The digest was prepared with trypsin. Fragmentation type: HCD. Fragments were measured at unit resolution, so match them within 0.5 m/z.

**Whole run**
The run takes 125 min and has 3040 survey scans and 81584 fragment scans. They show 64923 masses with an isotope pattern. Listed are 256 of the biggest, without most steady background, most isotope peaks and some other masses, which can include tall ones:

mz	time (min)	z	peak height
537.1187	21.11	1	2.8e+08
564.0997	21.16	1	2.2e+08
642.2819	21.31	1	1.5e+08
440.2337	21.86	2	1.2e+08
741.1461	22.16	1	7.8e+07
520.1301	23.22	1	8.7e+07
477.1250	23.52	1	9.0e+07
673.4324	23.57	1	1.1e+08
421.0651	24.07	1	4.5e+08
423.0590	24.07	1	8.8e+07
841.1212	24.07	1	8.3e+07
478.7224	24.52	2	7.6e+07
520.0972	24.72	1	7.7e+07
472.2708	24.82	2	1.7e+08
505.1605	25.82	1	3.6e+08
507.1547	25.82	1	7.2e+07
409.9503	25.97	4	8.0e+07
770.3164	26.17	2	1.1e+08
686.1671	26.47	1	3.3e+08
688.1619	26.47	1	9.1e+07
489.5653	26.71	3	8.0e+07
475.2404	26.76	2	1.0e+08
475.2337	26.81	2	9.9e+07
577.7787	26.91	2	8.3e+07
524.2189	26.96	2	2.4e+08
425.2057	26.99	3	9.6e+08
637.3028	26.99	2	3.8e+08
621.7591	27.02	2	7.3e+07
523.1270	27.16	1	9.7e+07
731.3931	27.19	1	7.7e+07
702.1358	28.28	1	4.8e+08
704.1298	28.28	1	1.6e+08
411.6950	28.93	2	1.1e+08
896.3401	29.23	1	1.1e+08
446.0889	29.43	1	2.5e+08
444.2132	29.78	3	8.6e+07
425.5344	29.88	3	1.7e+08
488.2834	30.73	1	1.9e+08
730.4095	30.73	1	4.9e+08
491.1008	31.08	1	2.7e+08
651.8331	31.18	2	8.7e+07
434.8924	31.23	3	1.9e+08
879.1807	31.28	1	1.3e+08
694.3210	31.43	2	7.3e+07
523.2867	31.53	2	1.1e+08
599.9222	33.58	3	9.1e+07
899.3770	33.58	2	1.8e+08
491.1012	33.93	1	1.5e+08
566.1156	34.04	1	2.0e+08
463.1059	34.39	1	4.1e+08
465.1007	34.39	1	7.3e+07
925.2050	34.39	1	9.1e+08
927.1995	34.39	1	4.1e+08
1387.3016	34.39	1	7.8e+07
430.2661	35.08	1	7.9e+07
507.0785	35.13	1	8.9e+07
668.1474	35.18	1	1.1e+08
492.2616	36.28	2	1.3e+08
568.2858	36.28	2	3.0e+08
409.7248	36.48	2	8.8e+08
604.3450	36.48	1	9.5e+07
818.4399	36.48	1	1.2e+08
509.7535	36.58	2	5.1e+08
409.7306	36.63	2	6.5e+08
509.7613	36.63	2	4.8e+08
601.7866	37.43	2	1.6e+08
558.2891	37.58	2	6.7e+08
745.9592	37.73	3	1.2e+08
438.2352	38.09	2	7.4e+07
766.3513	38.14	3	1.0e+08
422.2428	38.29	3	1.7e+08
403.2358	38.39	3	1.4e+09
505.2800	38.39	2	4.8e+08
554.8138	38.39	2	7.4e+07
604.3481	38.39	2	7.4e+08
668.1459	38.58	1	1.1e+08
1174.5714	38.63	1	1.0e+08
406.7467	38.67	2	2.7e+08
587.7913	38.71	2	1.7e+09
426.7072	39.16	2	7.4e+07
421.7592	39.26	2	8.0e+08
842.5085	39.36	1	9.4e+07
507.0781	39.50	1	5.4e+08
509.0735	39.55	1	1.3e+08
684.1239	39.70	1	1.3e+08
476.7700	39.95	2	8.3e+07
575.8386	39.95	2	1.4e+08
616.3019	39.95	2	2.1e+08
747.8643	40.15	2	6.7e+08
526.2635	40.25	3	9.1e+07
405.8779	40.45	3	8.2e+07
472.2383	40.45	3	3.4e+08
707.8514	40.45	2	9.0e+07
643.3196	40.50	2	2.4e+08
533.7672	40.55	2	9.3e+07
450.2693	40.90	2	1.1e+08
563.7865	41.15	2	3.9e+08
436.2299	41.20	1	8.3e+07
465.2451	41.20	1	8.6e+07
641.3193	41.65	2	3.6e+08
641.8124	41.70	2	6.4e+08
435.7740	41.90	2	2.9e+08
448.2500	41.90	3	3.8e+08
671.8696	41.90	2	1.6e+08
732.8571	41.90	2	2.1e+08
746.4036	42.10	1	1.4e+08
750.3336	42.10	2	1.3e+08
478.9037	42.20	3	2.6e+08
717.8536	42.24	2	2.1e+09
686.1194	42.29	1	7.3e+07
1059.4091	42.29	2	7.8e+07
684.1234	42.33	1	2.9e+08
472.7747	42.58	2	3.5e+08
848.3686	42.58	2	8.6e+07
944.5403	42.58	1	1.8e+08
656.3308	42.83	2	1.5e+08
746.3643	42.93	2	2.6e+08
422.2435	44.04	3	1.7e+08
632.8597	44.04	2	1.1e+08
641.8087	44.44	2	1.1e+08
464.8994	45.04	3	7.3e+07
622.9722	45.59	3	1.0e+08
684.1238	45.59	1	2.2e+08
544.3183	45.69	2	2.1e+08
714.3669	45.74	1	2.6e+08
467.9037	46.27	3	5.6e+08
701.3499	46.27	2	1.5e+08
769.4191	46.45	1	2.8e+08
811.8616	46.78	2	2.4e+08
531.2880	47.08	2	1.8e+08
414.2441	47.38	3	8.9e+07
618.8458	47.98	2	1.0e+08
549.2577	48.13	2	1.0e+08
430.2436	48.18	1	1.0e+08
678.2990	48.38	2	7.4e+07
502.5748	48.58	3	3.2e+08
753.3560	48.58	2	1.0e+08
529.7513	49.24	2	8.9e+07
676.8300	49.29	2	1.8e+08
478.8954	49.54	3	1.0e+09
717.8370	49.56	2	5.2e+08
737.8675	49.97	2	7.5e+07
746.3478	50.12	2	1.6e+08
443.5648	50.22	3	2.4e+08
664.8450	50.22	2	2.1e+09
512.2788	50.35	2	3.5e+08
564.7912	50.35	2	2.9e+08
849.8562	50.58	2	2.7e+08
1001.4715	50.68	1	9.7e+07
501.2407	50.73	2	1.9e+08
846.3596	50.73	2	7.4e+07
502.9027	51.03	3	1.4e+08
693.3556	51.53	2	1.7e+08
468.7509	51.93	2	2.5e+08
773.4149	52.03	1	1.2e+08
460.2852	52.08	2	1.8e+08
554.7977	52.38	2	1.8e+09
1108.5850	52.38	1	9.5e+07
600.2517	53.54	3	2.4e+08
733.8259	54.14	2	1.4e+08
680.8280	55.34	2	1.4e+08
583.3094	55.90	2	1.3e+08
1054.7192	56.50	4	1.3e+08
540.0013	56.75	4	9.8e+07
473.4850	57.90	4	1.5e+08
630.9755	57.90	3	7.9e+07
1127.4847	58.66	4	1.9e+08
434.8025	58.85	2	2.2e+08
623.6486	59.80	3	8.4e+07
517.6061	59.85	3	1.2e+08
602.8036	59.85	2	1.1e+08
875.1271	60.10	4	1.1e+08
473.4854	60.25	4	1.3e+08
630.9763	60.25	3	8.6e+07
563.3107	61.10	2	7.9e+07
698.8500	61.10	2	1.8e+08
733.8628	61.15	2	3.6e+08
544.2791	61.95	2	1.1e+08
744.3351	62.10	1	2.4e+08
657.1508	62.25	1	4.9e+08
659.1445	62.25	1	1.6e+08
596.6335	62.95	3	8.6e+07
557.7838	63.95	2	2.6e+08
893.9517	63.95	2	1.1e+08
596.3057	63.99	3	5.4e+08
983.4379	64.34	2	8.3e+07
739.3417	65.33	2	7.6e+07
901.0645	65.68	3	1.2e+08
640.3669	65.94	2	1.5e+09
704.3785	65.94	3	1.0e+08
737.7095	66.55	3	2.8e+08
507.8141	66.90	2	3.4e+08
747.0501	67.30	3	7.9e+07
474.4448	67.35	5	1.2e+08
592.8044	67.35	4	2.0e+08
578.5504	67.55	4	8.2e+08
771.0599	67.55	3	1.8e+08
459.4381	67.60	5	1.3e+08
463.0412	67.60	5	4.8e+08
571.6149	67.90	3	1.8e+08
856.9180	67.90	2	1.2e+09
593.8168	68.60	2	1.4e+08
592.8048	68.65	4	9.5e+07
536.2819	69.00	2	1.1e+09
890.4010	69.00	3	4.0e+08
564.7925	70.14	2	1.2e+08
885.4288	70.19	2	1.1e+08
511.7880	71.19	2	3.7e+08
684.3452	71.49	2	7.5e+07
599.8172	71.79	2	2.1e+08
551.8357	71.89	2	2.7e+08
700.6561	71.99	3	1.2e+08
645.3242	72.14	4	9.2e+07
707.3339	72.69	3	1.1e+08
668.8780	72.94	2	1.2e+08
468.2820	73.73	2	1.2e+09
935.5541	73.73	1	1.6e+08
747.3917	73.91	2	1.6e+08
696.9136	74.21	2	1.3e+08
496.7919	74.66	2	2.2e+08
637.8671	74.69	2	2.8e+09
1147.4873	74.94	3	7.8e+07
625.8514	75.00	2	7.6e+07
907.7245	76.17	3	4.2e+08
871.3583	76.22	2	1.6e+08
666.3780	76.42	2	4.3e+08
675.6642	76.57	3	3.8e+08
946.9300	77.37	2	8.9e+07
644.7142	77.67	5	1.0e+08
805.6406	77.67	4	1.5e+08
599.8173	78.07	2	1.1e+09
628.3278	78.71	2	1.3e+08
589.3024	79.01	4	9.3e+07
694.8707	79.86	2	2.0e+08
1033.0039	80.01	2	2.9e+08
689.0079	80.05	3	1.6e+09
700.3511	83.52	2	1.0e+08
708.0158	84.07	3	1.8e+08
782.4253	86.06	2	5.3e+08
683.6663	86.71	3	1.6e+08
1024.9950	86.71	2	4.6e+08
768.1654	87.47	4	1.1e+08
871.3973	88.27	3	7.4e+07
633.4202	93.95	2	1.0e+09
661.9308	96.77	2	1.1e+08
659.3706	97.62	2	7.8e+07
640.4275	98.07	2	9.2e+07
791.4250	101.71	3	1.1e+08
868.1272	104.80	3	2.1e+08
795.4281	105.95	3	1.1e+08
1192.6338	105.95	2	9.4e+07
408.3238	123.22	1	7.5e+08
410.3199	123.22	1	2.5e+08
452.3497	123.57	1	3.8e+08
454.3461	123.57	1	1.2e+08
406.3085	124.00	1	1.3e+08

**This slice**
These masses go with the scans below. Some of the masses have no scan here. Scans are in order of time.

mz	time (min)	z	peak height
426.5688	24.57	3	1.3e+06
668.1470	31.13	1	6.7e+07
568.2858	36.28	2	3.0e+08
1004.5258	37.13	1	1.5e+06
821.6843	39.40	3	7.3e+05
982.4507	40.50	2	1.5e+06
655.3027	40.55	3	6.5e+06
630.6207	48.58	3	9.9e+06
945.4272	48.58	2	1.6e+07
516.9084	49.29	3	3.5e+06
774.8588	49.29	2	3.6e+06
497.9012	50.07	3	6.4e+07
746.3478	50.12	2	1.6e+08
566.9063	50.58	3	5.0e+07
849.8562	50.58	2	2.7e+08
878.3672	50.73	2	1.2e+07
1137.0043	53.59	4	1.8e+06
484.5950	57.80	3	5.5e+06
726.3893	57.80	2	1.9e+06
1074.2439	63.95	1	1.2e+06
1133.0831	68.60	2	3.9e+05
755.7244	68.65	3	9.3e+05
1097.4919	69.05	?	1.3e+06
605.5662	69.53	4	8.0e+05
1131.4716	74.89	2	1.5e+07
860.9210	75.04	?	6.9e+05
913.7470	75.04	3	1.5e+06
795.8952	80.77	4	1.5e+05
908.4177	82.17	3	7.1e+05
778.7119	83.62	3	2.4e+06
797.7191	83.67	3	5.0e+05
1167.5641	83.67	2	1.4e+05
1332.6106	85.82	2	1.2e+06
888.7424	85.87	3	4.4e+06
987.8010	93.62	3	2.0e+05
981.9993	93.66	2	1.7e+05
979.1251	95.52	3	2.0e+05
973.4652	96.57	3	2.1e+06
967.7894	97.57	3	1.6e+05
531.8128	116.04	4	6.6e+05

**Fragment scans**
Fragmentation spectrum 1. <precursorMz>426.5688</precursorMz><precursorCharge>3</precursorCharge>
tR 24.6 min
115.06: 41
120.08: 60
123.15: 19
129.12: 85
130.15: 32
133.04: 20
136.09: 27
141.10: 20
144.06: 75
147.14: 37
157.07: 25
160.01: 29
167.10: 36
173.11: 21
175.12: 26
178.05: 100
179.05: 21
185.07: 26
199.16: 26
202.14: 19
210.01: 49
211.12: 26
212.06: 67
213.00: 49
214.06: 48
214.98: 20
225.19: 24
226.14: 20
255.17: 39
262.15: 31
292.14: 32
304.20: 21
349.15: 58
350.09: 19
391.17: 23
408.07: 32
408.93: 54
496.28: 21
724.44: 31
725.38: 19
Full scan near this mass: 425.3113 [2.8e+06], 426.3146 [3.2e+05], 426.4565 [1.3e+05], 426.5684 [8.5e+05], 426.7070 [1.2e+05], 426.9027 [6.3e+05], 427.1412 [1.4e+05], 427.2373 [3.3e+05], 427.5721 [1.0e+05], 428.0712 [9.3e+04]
Likeliest peptide: KKPSIGGGGFSDK (highly likely, 90%)
Fragment annotation:
immonium F	120.08
y1-H2O or b2++	129.12
y1	147.14
y3++	175.12
y2	262.15
y3	349.15
y3 13C	350.09
y4	496.28
y8	724.44

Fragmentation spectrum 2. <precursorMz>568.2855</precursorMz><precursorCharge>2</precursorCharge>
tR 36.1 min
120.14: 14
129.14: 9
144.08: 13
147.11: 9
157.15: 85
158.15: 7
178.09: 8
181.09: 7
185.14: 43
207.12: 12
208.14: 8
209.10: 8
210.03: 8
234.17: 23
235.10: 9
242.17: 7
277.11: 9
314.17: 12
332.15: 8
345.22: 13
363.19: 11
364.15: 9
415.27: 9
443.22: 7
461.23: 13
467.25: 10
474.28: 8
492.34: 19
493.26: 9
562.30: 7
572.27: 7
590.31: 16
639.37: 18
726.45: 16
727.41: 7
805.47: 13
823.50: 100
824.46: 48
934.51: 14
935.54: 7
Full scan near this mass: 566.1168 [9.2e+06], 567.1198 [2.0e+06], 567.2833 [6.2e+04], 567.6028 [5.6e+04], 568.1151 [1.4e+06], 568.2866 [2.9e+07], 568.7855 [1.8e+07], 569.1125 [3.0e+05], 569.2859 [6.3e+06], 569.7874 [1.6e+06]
Likeliest peptide: RRDSC(cam)LNSK (more likely than not, 80%) or PSFAAAPAMGSK via the M+1 peak (less likely, 5%)
More than one peptide fits the precursor and some of the fragments.
Fragment annotation for the first candidate:
a1 or y1-H2O	129.14
y1	147.11
y2	234.17
y4-H2O	443.22
y4	461.23
y7-H2O	805.47
y7	823.50
y7 13C	824.46

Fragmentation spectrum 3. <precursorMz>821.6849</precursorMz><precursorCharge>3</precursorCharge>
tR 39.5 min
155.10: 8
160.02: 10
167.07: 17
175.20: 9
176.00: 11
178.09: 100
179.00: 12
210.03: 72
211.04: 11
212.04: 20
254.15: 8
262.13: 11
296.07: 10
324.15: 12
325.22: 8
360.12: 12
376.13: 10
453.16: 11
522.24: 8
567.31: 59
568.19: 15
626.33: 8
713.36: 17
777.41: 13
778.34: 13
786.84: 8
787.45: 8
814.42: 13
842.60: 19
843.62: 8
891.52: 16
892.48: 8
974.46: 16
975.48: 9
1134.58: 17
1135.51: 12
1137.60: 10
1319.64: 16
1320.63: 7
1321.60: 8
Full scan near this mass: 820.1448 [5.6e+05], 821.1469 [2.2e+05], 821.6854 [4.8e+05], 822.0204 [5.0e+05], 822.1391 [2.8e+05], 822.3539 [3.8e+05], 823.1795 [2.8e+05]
Likeliest peptide: H(cam)EENPINPGVGQC(cam)C(cam)TSSYSNR (about even, 40%) or (cam)-HEENPINPGVGQC(cam)C(cam)TSSYSNR (less likely, 25%) or HE(cam)ENPINPGVGQC(cam)C(cam)TSSYSNR (less likely, 10%)
The fragments leave the site open.
Fragment annotation for the first candidate:
a1	167.07
y1	175.20
b2	324.15
y3	376.13
b3	453.16
y4-NH3	522.24
b4	567.31
b4 13C	568.19
y5	626.33
y6	713.36
b6	777.41
y14++	786.84
y7	814.42
b7	891.52
b7 13C	892.48
y8	974.46
y8 13C	975.48
y9	1134.58
y9 13C	1135.51
y11	1319.64
y11 13C	1320.63

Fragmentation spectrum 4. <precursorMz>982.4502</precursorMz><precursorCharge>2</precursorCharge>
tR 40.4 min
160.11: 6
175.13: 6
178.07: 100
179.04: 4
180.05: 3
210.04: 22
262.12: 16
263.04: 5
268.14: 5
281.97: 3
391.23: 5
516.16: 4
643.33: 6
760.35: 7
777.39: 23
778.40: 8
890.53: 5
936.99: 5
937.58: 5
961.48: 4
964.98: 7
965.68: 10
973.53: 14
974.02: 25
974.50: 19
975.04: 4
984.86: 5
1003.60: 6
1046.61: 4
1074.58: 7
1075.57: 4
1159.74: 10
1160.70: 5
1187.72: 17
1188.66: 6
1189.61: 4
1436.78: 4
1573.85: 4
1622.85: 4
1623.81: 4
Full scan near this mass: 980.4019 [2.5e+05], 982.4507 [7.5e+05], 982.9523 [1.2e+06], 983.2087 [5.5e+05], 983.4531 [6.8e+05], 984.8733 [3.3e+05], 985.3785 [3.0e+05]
Likeliest peptide: (cam)-QRGESC(cam)SVLLPC(cam)EESR (less likely, 35%) or QRGE(cam)SC(cam)SVLLPC(cam)EESR (less likely, 30%)
The fragments leave the site open.
Fragment annotation for the first candidate:
y1	175.13
y2	262.12
y3	391.23
y6-NH3	760.35
y6	777.39
y6 13C	778.40
y7	890.53
b8	961.48
precursor-H2O++	973.53
y8	1003.60
a9	1046.61
b9	1074.58
b9 13C	1075.57
a10	1159.74
b10	1187.72
b10 13C	1188.66
y12	1436.78
b13	1573.85
y14	1622.85
y14 13C	1623.81

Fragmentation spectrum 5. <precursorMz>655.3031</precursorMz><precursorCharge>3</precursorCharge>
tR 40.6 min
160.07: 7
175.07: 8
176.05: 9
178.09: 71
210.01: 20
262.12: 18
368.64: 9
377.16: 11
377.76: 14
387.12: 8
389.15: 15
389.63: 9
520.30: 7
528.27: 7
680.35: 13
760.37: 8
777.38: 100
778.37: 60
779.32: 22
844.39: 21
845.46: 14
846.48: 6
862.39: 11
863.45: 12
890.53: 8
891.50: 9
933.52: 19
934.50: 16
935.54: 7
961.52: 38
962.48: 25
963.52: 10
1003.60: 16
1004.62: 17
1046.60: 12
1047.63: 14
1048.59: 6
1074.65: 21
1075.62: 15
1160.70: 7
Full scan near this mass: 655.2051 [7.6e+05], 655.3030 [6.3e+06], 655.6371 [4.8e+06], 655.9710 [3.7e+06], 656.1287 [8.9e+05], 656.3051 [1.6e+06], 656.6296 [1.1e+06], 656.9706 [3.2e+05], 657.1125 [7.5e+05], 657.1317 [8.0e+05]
Likeliest peptide: (cam)-QRGESC(cam)SVLLPC(cam)EESR (more likely than not, 65%) or QRGE(cam)SC(cam)SVLLPC(cam)EESR (less likely, 5%)
The fragments leave the site open.
Fragment annotation for the first candidate:
y1	175.07
y2	262.12
y6++	389.15
y4	520.30
b4	528.27
y5	680.35
y6-NH3	760.37
y6	777.38
y6 13C	778.37
b7-H2O	844.39
b7-H2O 13C	845.46
b7	862.39
y7	890.53
b8	961.52
b8 13C	962.48
y8	1003.60
b9	1074.65
b9 13C	1075.62

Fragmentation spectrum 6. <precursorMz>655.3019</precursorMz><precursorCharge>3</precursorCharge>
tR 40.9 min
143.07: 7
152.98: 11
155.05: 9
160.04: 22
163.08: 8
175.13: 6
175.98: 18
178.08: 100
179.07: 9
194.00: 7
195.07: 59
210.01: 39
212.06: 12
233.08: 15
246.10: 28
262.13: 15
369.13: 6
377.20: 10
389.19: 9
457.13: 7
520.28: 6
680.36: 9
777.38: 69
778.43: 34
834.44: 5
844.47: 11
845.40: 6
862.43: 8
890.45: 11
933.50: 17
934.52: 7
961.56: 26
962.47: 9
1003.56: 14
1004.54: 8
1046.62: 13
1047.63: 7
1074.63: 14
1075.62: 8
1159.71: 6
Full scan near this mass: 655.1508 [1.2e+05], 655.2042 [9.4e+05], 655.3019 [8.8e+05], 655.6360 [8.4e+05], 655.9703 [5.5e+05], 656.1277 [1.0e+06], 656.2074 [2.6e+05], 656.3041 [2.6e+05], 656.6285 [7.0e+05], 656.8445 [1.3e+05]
Likeliest peptide: (cam)-QRGESC(cam)SVLLPC(cam)EESR (about even, 60%) or QRGE(cam)SC(cam)SVLLPC(cam)EESR (less likely, 15%)
The fragments leave the site open.
Fragment annotation for the first candidate:
y1	175.13
y2	262.13
y6++	389.19
y4	520.28
y5	680.36
y6	777.38
y6 13C	778.43
a7	834.44
b7-H2O	844.47
b7	862.43
y7	890.45
a8	933.50
b8	961.56
b8 13C	962.47
y8	1003.56
y8 13C	1004.54
b9	1074.63
b9 13C	1075.62

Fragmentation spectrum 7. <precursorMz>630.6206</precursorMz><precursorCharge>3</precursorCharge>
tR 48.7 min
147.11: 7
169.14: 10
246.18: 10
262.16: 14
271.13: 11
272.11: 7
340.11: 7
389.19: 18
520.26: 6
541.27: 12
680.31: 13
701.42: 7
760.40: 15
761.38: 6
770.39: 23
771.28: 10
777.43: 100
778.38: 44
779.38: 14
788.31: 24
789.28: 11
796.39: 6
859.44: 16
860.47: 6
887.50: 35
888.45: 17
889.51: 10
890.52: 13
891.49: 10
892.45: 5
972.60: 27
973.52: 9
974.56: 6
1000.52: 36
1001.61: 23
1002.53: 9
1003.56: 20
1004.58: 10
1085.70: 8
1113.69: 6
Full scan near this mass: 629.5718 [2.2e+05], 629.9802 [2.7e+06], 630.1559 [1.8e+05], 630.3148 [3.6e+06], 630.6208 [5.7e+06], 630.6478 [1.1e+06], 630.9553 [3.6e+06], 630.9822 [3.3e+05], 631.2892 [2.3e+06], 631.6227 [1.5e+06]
Likeliest peptide: (pyro)-QRGESC(cam)SVLLPC(cam)EESR (almost certain, 99%)
Fragment annotation:
y2	262.16
b5++	271.13
y6++	389.19
y4	520.26
b5	541.27
y5	680.31
b6	701.42
y6-NH3 or a7	760.40
b7-H2O	770.39
b7-H2O 13C	771.28
y6	777.43
y6 13C	778.38
b7	788.31
b7 13C	789.28
b8	887.50
b8 13C	888.45
b9	1000.52
b9 13C	1001.61
y8	1003.56
y8 13C	1004.58
b10	1113.69

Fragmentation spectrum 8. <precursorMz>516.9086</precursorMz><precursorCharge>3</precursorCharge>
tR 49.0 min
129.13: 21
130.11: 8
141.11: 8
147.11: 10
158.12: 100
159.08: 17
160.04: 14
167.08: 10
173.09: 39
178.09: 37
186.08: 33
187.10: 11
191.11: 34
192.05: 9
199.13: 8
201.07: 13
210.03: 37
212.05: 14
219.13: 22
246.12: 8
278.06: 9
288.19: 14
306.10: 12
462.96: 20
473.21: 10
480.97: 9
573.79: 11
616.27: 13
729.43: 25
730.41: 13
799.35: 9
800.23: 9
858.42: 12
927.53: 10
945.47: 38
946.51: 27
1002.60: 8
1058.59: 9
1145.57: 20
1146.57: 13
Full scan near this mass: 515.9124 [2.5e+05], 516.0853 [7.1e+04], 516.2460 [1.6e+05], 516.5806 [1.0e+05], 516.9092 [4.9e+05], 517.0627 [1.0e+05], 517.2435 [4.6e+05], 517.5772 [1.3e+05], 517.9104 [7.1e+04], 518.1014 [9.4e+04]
Likeliest peptide: GTFANLSELH(cam)C(cam)DK (about even, 60%) or GTFANLSELHC(cam)D(cam)K (less likely, 15%)
The fragments leave the site open.
Fragment annotation for the first candidate:
y1-H2O	129.13
b2-H2O	141.11
y1	147.11
b5++	246.12
b3-H2O	288.19
b3	306.10
y7++ or b5-H2O	473.21
y4	616.27
y5	729.43
y5 13C	730.41
y6	858.42
y7	945.47
y7 13C	946.51
y8	1058.59

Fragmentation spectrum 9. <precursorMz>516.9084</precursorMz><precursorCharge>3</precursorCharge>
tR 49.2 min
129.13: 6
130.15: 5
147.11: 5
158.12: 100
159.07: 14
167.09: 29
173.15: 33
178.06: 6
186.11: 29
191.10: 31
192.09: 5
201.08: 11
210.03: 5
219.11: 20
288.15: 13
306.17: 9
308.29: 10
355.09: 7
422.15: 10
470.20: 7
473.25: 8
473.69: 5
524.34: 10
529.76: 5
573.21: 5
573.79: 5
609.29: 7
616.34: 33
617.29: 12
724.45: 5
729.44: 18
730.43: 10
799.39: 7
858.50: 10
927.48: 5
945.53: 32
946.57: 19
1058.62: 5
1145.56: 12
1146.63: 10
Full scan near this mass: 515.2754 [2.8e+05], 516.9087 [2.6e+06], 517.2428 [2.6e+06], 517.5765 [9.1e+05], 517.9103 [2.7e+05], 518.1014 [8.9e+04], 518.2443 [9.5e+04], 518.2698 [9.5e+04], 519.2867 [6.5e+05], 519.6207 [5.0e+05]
Likeliest peptide: GTFANLSELH(cam)C(cam)DK (highly likely, 85%)
Fragment annotation:
y1-H2O	129.13
y1	147.11
b3-H2O	288.15
b3	306.17
y3	422.15
y8++	529.76
y4	616.34
y4 13C	617.29
y5	729.44
y5 13C	730.43
y6	858.50
y7-H2O	927.48
y7	945.53
y7 13C	946.57
y8	1058.62

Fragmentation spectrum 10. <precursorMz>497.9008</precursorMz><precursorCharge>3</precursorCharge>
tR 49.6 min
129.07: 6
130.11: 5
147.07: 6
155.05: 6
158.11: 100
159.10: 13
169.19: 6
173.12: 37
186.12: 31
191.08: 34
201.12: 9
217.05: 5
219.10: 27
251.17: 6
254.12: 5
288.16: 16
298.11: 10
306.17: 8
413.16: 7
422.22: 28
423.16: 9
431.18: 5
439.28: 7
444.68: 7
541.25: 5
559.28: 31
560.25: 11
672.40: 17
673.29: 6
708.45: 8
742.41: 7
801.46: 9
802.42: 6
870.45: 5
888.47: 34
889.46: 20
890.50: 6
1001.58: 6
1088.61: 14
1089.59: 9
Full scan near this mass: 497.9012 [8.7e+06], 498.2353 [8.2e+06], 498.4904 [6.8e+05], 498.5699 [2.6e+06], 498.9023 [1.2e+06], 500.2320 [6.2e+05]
Compared with scan 9, the neutral mass is about 57.02 Da lighter. Recurring here: scan 9's b3, y1 and y3. Moved by the same mass: scan 9's y4 to 559.28, y5 to 672.40, y6 to 801.46, y7 to 888.47, y8 to 1001.58.
Likeliest peptide: GTFANLSELHC(cam)DK (almost certain, 99%)
Fragment annotation:
y1-H2O	129.07
y1	147.07
b3-H2O	288.16
b3	306.17
y3	422.22
y3 13C	423.16
y7++	444.68
y4-H2O	541.25
y4	559.28
y4 13C	560.25
y5	672.40
y5 13C	673.29
y6	801.46
y7-H2O	870.45
y7	888.47
y7 13C	889.46
y8	1001.58

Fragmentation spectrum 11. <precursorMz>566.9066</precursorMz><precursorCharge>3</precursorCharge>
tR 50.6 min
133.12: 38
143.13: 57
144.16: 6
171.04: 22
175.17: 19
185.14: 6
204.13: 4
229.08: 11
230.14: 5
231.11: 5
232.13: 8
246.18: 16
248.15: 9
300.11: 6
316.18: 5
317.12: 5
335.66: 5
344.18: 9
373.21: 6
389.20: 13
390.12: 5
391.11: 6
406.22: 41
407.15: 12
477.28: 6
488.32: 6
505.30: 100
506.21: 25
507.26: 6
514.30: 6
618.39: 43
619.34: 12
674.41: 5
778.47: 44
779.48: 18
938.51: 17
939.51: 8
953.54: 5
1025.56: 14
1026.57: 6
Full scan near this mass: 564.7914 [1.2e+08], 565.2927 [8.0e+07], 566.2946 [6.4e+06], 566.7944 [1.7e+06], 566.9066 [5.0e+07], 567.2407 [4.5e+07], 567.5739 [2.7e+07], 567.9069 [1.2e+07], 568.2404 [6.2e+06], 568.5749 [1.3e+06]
Likeliest peptide: AVLDDC(cam)SC(cam)C(cam)LVC(cam)AR (almost certain, 99%)
Fragment annotation:
a2	143.13
b2	171.04
y1	175.17
y2-NH3	229.08
y2	246.18
y3-NH3	389.20
y3	406.22
y3 13C	407.15
y4-NH3	488.32
y4	505.30
y4 13C	506.21
b5	514.30
y5	618.39
y5 13C	619.34
b6	674.41
y6	778.47
y6 13C	779.48
y7	938.51
y7 13C	939.51
y8	1025.56
y8 13C	1026.57

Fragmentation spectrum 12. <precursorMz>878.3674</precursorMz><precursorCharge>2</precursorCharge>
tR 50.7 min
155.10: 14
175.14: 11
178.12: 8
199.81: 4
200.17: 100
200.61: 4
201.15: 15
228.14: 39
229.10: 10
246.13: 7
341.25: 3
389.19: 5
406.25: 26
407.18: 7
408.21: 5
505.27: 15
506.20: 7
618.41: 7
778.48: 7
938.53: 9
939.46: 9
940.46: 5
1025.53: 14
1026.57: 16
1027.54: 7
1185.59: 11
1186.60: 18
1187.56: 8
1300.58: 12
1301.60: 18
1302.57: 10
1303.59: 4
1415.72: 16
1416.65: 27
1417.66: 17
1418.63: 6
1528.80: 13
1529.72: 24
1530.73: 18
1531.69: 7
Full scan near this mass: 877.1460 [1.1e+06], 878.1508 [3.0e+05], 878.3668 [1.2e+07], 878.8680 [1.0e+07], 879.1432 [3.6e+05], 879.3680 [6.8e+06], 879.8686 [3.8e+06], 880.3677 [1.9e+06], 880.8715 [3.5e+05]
Against scan 11, the neutral mass is about 57.02 Da heavier. Recurring here: that scan's y1, y2, y3, y4, y5, y6, y7 and y8. Moved by the same mass: scan 11's b2 to 228.14.
Likeliest peptide: (cam)-AVLDDC(cam)SC(cam)C(cam)LVC(cam)AR (more likely than not, 70%)
Fragment annotation:
y1	175.14
a2	200.17
b2	228.14
y2	246.13
b3	341.25
y3-NH3	389.19
y3	406.25
y3 13C	407.18
y4	505.27
y5	618.41
y6	778.48
y7	938.53
y8	1025.53
y9	1185.59
y10	1300.58
y11	1415.72
y12	1528.80

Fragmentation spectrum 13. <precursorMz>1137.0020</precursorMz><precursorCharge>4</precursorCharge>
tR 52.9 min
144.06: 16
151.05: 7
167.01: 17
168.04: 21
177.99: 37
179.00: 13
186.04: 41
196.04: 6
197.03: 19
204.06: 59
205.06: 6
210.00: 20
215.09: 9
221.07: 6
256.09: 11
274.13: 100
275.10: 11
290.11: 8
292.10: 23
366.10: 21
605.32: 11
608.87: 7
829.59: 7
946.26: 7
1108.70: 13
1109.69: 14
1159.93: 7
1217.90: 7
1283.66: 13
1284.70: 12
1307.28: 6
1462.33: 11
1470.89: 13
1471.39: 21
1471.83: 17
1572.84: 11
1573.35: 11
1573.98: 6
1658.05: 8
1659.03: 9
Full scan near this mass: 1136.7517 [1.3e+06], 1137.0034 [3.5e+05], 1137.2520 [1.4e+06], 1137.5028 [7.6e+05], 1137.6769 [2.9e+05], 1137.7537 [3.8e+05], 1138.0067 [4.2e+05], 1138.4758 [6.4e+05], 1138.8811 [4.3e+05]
Likeliest peptide: none found

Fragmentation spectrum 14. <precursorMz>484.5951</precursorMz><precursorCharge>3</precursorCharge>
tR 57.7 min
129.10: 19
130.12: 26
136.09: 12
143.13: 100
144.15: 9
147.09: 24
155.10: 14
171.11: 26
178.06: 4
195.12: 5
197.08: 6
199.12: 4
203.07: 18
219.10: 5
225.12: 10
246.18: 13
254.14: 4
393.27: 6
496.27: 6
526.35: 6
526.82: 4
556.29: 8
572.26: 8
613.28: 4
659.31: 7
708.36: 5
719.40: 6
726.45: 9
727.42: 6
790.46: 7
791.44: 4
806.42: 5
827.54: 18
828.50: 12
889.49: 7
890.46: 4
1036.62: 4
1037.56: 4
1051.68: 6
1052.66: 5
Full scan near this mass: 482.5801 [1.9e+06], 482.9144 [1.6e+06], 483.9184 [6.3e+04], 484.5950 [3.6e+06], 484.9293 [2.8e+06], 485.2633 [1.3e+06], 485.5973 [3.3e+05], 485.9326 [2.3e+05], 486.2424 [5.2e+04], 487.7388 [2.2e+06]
Likeliest peptide: AVVMSHGTLYFVK (almost certain, 99%)
Fragment annotation:
y1-H2O	129.10
y1-NH3	130.12
immonium Y	136.09
a2	143.13
y1	147.09
b2	171.11
y3++	197.08
y2	246.18
y3	393.27
y9++	526.35
y4	556.29
y7	827.54
y7 13C	828.50
y9	1051.68
y9 13C	1052.66

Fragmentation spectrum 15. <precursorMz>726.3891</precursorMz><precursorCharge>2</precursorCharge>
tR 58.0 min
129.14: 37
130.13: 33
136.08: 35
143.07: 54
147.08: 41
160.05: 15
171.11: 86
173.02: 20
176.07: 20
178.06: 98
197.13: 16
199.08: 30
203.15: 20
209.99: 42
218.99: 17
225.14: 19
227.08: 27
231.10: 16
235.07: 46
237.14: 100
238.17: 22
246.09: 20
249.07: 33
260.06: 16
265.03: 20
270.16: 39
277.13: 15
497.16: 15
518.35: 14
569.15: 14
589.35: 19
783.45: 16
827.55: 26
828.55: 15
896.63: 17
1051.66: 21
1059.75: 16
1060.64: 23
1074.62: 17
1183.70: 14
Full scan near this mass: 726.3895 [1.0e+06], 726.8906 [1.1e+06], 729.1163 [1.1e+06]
The same neutral mass as scan 14, at another charge and at about the same time. Shared peaks include that scan's b2, y1, y2, y7 and y9.
Likeliest peptide: AVVMSHGTLYFVK (almost certain, 99%)
Fragment annotation:
y1-H2O	129.14
immonium Y	136.08
a2	143.07
y1	147.08
b2	171.11
y2	246.09
b3	270.16
b8	783.45
y7	827.55
y7 13C	828.55
b9	896.63
y9	1051.66
b10	1059.75

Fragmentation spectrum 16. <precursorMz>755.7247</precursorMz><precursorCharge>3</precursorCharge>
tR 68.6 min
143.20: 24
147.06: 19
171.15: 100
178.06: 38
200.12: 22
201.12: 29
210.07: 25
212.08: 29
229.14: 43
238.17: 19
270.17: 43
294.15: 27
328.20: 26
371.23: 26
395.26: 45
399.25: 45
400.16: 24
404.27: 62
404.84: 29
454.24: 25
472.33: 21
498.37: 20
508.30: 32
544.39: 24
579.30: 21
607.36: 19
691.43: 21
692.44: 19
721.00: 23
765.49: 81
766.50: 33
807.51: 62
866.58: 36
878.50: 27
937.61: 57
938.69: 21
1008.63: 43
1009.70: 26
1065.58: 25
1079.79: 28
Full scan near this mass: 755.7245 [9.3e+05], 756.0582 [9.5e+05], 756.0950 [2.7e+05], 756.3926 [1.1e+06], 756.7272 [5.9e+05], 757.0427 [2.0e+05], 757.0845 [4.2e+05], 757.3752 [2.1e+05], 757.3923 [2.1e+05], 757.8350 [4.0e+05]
Likeliest peptide: AVVEVDESGTQAAAATGTVITFK (almost certain, 99%)
Fragment annotation:
a2	143.20
y1	147.06
b2	171.15
b4++	200.12
b3	270.17
y2	294.15
a4	371.23
y3	395.26
b4	399.25
b5	498.37
y4	508.30
y5	607.36
y6-NH3 or b15-H2O++	691.43
y7	765.49
y7 13C	766.50
y8	866.58
y9	937.61
y9 13C	938.69
y10	1008.63
y10 13C	1009.70

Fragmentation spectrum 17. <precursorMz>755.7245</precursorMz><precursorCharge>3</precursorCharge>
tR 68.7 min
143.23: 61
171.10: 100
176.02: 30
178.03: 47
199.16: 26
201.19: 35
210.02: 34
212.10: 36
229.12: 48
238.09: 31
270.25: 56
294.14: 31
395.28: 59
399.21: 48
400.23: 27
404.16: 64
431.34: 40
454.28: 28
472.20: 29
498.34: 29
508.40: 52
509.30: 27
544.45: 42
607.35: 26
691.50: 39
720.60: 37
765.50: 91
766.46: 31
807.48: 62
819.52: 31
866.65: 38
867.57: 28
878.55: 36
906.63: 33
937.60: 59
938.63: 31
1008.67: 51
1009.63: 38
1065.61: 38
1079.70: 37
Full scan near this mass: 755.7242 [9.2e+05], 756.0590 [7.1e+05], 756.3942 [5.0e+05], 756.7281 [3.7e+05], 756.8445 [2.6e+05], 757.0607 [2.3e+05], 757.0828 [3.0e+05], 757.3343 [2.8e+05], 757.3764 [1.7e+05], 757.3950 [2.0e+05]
The same precursor as scan 16 and at about the same time. Recurring here: scan 16's y2, y3, y4, y5, y7, y8, y9 and y10.
Likeliest peptide: AVVEVDESGTQAAAATGTVITFK (almost certain, 99%)
Fragment annotation:
a2	143.23
b2	171.10
b3	270.25
y2	294.14
y3	395.28
b4	399.21
b5	498.34
y4	508.40
y5	607.35
b15-H2O++ or y6-NH3	691.50
y7	765.50
y7 13C	766.46
y8	866.65
y9	937.60
y9 13C	938.63
y10	1008.67
y10 13C	1009.63
y11	1079.70

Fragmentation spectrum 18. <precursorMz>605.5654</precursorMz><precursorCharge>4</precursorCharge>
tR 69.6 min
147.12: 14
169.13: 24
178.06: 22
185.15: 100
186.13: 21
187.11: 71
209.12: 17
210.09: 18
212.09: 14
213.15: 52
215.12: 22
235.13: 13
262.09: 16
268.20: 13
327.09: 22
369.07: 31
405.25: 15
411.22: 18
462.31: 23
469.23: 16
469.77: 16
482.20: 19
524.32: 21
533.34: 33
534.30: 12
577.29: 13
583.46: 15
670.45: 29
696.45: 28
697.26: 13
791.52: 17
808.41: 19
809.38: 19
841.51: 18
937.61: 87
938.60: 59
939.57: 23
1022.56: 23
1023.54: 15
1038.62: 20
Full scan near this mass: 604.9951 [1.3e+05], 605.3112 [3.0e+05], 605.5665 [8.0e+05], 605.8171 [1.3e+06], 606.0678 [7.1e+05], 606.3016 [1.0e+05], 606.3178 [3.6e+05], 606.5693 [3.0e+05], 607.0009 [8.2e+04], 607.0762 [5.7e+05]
Likeliest peptide: LVTLAC(cam)HLPNDFTPAVHASLDK (highly likely, 90%)
Fragment annotation:
y1	147.12
a2	185.15
b2	213.15
y2	262.09
y4	462.31
y5	533.34
y5 13C	534.30
y6	670.45
y9	937.61
y9 13C	938.60
y10	1038.62

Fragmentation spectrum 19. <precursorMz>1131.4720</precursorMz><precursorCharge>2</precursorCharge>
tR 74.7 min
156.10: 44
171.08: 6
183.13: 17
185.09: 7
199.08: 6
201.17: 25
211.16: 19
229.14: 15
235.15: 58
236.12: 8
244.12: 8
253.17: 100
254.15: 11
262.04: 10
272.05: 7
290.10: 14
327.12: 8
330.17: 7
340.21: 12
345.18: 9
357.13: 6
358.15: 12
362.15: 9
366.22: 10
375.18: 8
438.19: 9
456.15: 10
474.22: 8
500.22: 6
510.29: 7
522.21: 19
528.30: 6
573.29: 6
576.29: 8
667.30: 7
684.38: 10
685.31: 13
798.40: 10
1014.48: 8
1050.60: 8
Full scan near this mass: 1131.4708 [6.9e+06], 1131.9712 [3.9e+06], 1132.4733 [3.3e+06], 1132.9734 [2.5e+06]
Likeliest peptide: EVEC(cam)TTYSEIC(cam)TMEYIPH (more likely than not, 80%) or EVEC(cam)TTYSEIC(cam)TMEYLPH (less likely, 10%)
The I/L forms fit the peaks equally well.
Fragment annotation for the first candidate:
y1	156.10
a2	201.17
b2-H2O	211.16
b2	229.14
y2-H2O	235.15
y2	253.17
a3	330.17
b3-H2O	340.21
b3	358.15
y3	366.22
b4-H2O	500.22
y9-H2O++	573.29
y8	1050.60

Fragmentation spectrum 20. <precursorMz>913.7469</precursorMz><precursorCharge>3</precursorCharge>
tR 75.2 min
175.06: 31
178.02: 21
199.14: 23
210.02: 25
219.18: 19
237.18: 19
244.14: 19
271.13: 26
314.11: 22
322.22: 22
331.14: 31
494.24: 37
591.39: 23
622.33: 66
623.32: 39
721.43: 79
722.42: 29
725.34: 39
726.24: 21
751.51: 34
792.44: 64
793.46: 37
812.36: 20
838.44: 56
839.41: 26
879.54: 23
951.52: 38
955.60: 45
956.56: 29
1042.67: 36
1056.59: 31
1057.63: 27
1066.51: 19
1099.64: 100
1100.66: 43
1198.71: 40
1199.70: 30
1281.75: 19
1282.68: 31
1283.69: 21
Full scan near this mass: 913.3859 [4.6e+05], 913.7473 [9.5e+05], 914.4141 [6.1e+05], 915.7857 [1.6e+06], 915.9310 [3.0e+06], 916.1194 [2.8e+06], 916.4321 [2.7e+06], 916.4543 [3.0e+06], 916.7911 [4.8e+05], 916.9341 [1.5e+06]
Likeliest peptide: AAQAQGQSC(cam)EYSLM(ox)VGYQC(cam)GLVFR (highly likely, 90%)
Fragment annotation:
y1	175.06
b3	271.13
y2	322.22
y5	591.39
y6	751.51
y7	879.54
y8	1042.67
y9	1099.64
y9 13C	1100.66
y10	1198.71
b12	1281.75

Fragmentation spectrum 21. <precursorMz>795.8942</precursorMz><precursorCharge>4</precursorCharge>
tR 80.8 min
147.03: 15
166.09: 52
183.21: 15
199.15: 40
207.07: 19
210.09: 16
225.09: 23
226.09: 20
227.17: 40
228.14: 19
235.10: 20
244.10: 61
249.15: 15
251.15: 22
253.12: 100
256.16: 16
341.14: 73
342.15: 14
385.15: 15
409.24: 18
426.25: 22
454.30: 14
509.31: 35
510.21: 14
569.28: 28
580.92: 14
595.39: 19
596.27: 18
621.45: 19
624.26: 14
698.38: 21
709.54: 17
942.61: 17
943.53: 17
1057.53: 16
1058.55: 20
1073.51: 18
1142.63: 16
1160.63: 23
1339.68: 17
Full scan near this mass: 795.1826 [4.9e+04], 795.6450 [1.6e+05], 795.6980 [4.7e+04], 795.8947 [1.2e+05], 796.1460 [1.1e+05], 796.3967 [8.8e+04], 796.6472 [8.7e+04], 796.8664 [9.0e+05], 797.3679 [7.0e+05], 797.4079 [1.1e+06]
Likeliest peptide: not identified

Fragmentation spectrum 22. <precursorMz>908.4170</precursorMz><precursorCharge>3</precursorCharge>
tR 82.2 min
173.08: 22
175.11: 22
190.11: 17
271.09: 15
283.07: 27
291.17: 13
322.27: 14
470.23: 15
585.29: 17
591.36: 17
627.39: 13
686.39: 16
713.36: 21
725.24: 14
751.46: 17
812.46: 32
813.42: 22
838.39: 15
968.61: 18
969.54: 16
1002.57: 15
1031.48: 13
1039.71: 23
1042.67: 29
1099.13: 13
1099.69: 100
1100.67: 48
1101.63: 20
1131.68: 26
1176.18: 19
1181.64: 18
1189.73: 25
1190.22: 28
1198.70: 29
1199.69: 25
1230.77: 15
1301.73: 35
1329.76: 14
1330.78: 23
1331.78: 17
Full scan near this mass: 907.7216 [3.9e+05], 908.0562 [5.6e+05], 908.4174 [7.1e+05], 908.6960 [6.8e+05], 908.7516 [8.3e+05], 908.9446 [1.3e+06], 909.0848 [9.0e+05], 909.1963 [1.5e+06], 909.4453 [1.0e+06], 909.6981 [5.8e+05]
Against scan 20, this peptide measures about 15.99 Da lighter. The peaks in common include that scan's b3, y1, y2, y5, y6, y8, y9 and y10.
Likeliest peptide: AAQAQGQSC(cam)EYSLMVGYQC(cam)GLVFR (almost certain, 99%)
Fragment annotation:
y1	175.11
b3	271.09
y2	322.27
b5	470.23
y5	591.36
a7	627.39
y6	751.46
b15++	812.46
b10	1031.48
y8	1042.67
y18++	1099.13
y9	1099.69
y9 13C	1100.67
y10-NH3	1181.64
y10	1198.70
y10 13C	1199.69
y11	1329.76

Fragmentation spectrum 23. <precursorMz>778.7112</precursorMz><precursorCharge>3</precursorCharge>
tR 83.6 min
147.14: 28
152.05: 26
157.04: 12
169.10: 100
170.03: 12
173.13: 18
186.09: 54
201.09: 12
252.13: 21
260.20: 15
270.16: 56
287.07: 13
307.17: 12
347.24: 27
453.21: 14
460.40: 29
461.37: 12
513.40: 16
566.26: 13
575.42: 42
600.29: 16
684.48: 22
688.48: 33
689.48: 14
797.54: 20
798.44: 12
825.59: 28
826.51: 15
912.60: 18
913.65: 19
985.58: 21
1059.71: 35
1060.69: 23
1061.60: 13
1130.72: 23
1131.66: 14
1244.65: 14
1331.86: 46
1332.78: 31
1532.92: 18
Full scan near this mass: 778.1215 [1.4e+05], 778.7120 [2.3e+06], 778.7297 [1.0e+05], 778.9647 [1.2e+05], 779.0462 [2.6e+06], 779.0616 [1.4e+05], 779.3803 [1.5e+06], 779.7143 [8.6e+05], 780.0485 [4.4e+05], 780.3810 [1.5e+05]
Likeliest peptide: GQPATMGC(cam)SISNAFSHIDISLK (almost certain, 99%)
Fragment annotation:
y1	147.14
b2-NH3	169.10
b2	186.09
y2	260.20
y3	347.24
y4	460.40
y4 13C	461.37
y5	575.42
y6	688.48
y6 13C	689.48
y7	825.59
y7 13C	826.51
y8	912.60
b19-H2O++ or b10-H2O	985.58
y9	1059.71
y9 13C	1060.69
y10	1130.72
y10 13C	1131.66
y11	1244.65
y12	1331.86
y12 13C	1332.78

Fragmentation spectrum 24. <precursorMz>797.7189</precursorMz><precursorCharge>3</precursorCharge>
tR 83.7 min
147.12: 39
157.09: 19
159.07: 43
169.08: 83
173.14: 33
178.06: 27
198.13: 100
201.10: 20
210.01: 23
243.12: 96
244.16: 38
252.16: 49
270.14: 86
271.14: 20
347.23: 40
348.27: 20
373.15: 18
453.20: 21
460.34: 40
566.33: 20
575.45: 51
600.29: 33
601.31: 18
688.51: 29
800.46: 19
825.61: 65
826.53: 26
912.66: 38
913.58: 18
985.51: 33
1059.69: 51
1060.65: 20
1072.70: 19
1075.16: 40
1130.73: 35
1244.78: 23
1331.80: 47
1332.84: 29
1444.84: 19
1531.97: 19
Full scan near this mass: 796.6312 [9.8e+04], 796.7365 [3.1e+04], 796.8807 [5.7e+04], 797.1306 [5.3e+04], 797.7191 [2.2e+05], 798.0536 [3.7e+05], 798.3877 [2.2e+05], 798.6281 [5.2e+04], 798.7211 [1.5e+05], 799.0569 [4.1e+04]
Against scan 23, the neutral mass is about 57.02 Da heavier. The peaks in common include that scan's y5, y6, y7, y8, y9, y10, y11 and y12. Shifted by that mass: scan 23's b2 to 243.12.
Likeliest peptide: (cam)-GQPATMGC(cam)SISNAFSHIDISLK (more likely than not, 70%)
Fragment annotation:
y1	147.12
b2	243.12
y3	347.23
y4	460.34
y5	575.45
y6	688.51
y7	825.61
y7 13C	826.53
y8	912.66
y8 13C	913.58
y9	1059.69
y9 13C	1060.65
y20++	1075.16
y10	1130.73
y11	1244.78
y12	1331.80
y12 13C	1332.84
y13	1444.84
y14	1531.97

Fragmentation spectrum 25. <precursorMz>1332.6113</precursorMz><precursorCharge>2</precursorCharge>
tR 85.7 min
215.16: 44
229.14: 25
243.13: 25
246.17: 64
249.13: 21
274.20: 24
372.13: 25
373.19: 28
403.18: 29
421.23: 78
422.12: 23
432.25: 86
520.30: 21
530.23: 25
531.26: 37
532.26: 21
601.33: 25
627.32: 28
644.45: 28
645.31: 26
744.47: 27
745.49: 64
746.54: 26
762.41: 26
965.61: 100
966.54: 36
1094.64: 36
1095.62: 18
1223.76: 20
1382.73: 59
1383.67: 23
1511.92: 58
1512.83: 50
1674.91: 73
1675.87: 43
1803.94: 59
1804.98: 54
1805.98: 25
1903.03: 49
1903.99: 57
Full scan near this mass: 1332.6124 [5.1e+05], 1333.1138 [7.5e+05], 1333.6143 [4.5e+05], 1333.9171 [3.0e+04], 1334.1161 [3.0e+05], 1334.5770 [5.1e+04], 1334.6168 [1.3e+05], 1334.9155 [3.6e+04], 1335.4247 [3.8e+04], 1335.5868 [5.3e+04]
Likeliest peptide: EIFGTDVVEYEC(cam)QEGYTLVGEAR (almost certain, 99%)
Fragment annotation:
a2	215.16
y2-NH3	229.14
b2	243.13
y2	246.17
b3-H2O	372.13
y4	432.25
a5	520.30
b5-H2O	530.23
y5	531.26
y6-NH3	627.32
y6	644.45
b7-H2O	744.47
y7	745.49
y7 13C	746.54
b7	762.41
y9	965.61
y9 13C	966.54
y10	1094.64
y10 13C	1095.62
y12	1382.73
y12 13C	1383.67
y13	1511.92
y13 13C	1512.83
y14	1674.91
y14 13C	1675.87
y15	1803.94
y15 13C	1804.98
y16	1903.03
y16 13C	1903.99

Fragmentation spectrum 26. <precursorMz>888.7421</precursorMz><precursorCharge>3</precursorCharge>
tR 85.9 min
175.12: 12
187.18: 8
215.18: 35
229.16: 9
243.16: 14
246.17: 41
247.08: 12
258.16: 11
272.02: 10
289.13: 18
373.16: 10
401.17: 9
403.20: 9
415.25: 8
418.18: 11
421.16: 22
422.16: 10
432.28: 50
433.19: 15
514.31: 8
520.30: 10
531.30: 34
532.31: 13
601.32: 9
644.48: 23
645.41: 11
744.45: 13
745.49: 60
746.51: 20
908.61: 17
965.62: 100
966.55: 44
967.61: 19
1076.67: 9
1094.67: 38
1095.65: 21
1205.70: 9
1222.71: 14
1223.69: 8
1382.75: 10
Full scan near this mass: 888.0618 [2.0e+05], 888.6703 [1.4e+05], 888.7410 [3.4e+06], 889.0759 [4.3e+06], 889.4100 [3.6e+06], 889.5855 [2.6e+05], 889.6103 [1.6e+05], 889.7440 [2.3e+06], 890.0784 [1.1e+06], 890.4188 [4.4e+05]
Same neutral mass as scan 25, in a different charge state and at about the same time. The peaks in common include scan 25's y2, y4, y5, y6, y7, y9, y10 and y12.
Likeliest peptide: EIFGTDVVEYEC(cam)QEGYTLVGEAR (almost certain, 99%)
Fragment annotation:
y1	175.12
a2	215.18
y2-NH3	229.16
b2	243.16
y2	246.17
y4-NH3	415.25
y4	432.28
y4 13C	433.19
y5-NH3	514.31
a5	520.30
y5	531.30
y5 13C	532.31
y6	644.48
y6 13C	645.41
b7-H2O	744.45
y7	745.49
y7 13C	746.51
y8	908.61
y9	965.62
y9 13C	966.55
y10-H2O	1076.67
y10	1094.67
y10 13C	1095.65
y11-NH3	1205.70
y11	1222.71
y11 13C	1223.69
y12	1382.75

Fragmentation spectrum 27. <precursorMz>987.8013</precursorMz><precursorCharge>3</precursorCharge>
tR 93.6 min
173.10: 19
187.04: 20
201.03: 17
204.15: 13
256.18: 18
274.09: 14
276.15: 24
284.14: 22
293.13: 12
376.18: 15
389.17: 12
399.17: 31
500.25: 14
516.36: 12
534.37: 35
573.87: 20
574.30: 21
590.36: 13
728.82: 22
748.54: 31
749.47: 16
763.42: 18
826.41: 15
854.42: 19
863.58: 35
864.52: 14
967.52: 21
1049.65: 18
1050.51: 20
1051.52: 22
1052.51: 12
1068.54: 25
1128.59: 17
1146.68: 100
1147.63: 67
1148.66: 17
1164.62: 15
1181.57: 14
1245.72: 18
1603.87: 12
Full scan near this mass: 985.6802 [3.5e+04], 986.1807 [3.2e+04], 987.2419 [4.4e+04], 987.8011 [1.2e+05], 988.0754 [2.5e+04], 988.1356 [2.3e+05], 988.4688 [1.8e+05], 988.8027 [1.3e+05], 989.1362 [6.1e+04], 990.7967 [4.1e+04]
Likeliest peptide: (carb)-AEGNGNMHITLC(cam)DFIVPWDTLSATQK (less likely, 30%)
Fragment annotation:
b3-NH3	284.14
y3	376.18
y5-H2O	516.36
y5	534.37
y10++	573.87
b13++	728.82
y7	748.54
y7 13C	749.47
a8	826.41
b8	854.42
y8	863.58
y8 13C	864.52
b9	967.52
y9	1049.65
b10-NH3	1051.52
b10-NH3 13C	1052.51
b10	1068.54
y10-H2O	1128.59
y10	1146.68
y10 13C	1147.63
b11-NH3	1164.62
b11	1181.57
y11	1245.72
y14-NH3 or b14	1603.87

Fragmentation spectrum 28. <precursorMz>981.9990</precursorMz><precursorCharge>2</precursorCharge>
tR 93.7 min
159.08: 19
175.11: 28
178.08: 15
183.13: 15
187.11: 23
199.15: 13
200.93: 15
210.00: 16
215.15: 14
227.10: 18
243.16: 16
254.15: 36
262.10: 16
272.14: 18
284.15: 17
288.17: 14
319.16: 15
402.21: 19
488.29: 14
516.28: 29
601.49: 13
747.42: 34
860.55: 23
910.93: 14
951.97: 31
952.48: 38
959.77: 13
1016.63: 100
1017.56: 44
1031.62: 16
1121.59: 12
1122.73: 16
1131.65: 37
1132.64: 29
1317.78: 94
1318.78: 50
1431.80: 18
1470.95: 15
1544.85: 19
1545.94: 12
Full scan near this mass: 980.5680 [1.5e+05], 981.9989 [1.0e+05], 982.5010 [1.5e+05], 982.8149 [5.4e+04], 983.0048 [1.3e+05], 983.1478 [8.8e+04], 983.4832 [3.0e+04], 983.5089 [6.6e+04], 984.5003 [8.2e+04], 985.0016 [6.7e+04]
Likeliest peptide: LTGFNIWDGVLSNEEIR (almost certain, 99%)
Fragment annotation:
immonium W	159.08
y1	175.11
a2	187.11
b2	215.15
b3-H2O	254.15
b3	272.14
y2	288.17
b5-NH3	516.28
y6	747.42
y7	860.55
y8	959.77
y9	1016.63
y9 13C	1017.56
y10	1131.65
y10 13C	1132.64
y11	1317.78
y11 13C	1318.78
y13	1544.85
y13 13C	1545.94

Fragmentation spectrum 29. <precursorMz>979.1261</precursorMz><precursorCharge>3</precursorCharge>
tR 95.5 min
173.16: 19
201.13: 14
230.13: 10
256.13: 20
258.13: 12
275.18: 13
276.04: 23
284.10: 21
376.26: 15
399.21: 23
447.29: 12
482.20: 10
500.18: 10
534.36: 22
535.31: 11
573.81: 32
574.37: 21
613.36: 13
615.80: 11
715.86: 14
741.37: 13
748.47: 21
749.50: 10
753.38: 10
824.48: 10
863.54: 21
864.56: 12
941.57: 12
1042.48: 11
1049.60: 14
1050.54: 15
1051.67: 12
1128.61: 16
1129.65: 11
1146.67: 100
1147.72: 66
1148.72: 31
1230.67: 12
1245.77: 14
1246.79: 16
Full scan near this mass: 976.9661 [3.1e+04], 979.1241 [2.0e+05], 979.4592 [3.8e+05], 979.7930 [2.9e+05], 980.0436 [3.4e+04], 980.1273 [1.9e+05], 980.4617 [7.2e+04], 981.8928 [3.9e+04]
Likeliest peptide: AEGN(deam)GNM(ox)HITLC(cam)DFIVPWDTLSATQK (more likely than not, 75%) or AEGNGN(deam)M(ox)HITLC(cam)DFIVPWDTLSATQK (less likely, 15%)
The fragments leave the site open.
Fragment annotation for the first candidate:
a2	173.16
b2	201.13
a3	230.13
b3	258.13
y2	275.18
y3	376.26
y4	447.29
y5	534.36
y10++	573.81
b13++	715.86
y7	748.47
y7 13C	749.50
y13++	753.38
y8	863.54
y8 13C	864.56
b9	941.57
b10	1042.48
y9	1049.60
y10-H2O	1128.61
y10	1146.67
y10 13C	1147.72
y11	1245.77

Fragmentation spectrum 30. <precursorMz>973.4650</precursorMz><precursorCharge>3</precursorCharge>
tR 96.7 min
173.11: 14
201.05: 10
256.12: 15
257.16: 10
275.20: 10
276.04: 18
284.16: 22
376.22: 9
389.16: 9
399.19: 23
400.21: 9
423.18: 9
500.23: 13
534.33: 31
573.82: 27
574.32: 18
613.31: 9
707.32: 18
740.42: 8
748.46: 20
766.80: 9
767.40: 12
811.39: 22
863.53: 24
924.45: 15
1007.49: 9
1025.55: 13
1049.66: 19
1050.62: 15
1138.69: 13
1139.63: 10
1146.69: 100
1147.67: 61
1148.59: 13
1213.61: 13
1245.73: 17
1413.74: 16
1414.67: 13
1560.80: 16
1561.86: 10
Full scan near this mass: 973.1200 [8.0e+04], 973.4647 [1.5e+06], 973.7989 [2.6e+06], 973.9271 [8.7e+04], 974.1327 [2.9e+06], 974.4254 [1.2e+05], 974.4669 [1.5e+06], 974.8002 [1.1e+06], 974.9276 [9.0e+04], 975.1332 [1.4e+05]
Likeliest peptide: AEGNGNMHITLC(cam)DFIVPWDTLSATQK (almost certain, 99%)
Fragment annotation:
a2	173.11
b2	201.05
y2	275.20
y3	376.22
y5	534.33
y10++	573.82
b13++	707.32
y7	748.46
b8	811.39
y8	863.53
b9	924.45
b10-H2O	1007.49
b10	1025.55
y9	1049.66
y9 13C	1050.62
b11	1138.69
b11 13C	1139.63
y10	1146.69
y10 13C	1147.67
y11	1245.73
b13	1413.74
b13 13C	1414.67
b14	1560.80
b14 13C	1561.86

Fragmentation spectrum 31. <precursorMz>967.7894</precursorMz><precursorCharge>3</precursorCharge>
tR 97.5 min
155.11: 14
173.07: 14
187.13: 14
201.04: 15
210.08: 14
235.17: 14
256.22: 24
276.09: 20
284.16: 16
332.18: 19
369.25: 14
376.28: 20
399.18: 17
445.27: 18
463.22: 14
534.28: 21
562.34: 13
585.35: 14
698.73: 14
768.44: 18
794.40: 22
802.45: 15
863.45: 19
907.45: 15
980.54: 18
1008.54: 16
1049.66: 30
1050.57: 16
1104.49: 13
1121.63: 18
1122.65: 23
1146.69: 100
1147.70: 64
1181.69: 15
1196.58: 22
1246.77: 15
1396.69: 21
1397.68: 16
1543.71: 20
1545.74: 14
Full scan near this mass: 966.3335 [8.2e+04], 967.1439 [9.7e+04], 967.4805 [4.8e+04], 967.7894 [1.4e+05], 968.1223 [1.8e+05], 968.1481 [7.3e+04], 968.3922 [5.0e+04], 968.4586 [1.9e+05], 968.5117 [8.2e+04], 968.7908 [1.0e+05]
Likeliest peptide: AEGN(-nh3)GNMHITLC(cam)DFIVPWDTLSATQK (less likely, 35%) or AEGNGN(-nh3)MHITLC(cam)DFIVPWDTLSATQK (less likely, 35%)
The fragments leave the site open.
Fragment annotation for the first candidate:
b2	201.04
y3	376.28
y5	534.28
b13++	698.73
b8	794.40
y8	863.45
b9	907.45
a10	980.54
b10	1008.54
y9	1049.66
y9 13C	1050.57
b11-NH3	1104.49
b11	1121.63
y10	1146.69
y10 13C	1147.70
b13	1396.69
b13 13C	1397.68
b14	1543.71

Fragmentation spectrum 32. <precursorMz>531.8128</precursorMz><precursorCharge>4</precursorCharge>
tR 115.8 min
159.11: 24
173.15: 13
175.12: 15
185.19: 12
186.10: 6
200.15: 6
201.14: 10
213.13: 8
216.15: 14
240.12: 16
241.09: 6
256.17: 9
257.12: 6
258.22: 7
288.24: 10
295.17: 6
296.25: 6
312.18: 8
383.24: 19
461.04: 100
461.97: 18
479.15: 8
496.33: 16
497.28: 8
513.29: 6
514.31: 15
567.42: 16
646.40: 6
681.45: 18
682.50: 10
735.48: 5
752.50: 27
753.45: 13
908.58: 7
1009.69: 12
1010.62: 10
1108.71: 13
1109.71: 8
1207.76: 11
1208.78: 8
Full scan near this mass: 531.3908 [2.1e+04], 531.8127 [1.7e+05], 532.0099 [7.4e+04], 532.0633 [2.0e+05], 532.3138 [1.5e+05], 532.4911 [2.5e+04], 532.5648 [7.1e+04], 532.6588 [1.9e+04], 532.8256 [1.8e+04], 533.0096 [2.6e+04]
Likeliest peptide: not identified

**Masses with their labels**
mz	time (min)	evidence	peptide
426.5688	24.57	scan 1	KKPSIGGGGFSDK
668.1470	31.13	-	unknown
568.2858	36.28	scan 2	RRDSC(cam)LNSK (uncertain)
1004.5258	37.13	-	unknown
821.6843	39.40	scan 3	H(cam)EENPINPGVGQC(cam)C(cam)TSSYSNR (only a guess)
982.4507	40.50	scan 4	(cam)-QRGESC(cam)SVLLPC(cam)EESR (only a guess)
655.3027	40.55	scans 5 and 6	(cam)-QRGESC(cam)SVLLPC(cam)EESR (uncertain)
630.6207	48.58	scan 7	(pyro)-QRGESC(cam)SVLLPC(cam)EESR
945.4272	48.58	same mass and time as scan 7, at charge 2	(pyro)-QRGESC(cam)SVLLPC(cam)EESR
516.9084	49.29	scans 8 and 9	GTFANLSELH(cam)C(cam)DK
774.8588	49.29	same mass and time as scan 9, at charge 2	GTFANLSELH(cam)C(cam)DK
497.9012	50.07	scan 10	GTFANLSELHC(cam)DK
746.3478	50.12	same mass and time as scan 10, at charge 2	GTFANLSELHC(cam)DK
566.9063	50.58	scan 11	AVLDDC(cam)SC(cam)C(cam)LVC(cam)AR
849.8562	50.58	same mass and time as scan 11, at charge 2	AVLDDC(cam)SC(cam)C(cam)LVC(cam)AR
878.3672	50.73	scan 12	(cam)-AVLDDC(cam)SC(cam)C(cam)LVC(cam)AR (uncertain)
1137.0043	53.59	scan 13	unknown
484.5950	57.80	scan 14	AVVMSHGTLYFVK
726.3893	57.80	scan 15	AVVMSHGTLYFVK
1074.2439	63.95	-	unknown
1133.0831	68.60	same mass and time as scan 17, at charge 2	AVVEVDESGTQAAAATGTVITFK
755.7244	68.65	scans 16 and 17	AVVEVDESGTQAAAATGTVITFK
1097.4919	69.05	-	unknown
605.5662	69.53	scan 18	LVTLAC(cam)HLPNDFTPAVHASLDK
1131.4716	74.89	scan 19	EVEC(cam)TTYSEIC(cam)TMEYIPH (I or L uncertain)
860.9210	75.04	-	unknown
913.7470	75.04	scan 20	AAQAQGQSC(cam)EYSLM(ox)VGYQC(cam)GLVFR
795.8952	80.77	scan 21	unknown
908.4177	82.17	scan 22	AAQAQGQSC(cam)EYSLMVGYQC(cam)GLVFR
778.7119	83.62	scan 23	GQPATMGC(cam)SISNAFSHIDISLK
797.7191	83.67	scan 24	(cam)-GQPATMGC(cam)SISNAFSHIDISLK (uncertain)
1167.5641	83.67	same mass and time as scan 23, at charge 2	GQPATMGC(cam)SISNAFSHIDISLK
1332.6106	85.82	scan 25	EIFGTDVVEYEC(cam)QEGYTLVGEAR
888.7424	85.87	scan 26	EIFGTDVVEYEC(cam)QEGYTLVGEAR
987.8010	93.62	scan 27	(carb)-AEGNGNMHITLC(cam)DFIVPWDTLSATQK (only a guess)
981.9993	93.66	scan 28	LTGFNIWDGVLSNEEIR
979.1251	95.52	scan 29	AEGN(deam)GNM(ox)HITLC(cam)DFIVPWDTLSATQK (site uncertain)
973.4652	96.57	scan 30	AEGNGNMHITLC(cam)DFIVPWDTLSATQK
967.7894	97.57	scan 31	AEGN(-nh3)GNMHITLC(cam)DFIVPWDTLSATQK (only a guess)
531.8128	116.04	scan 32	unknown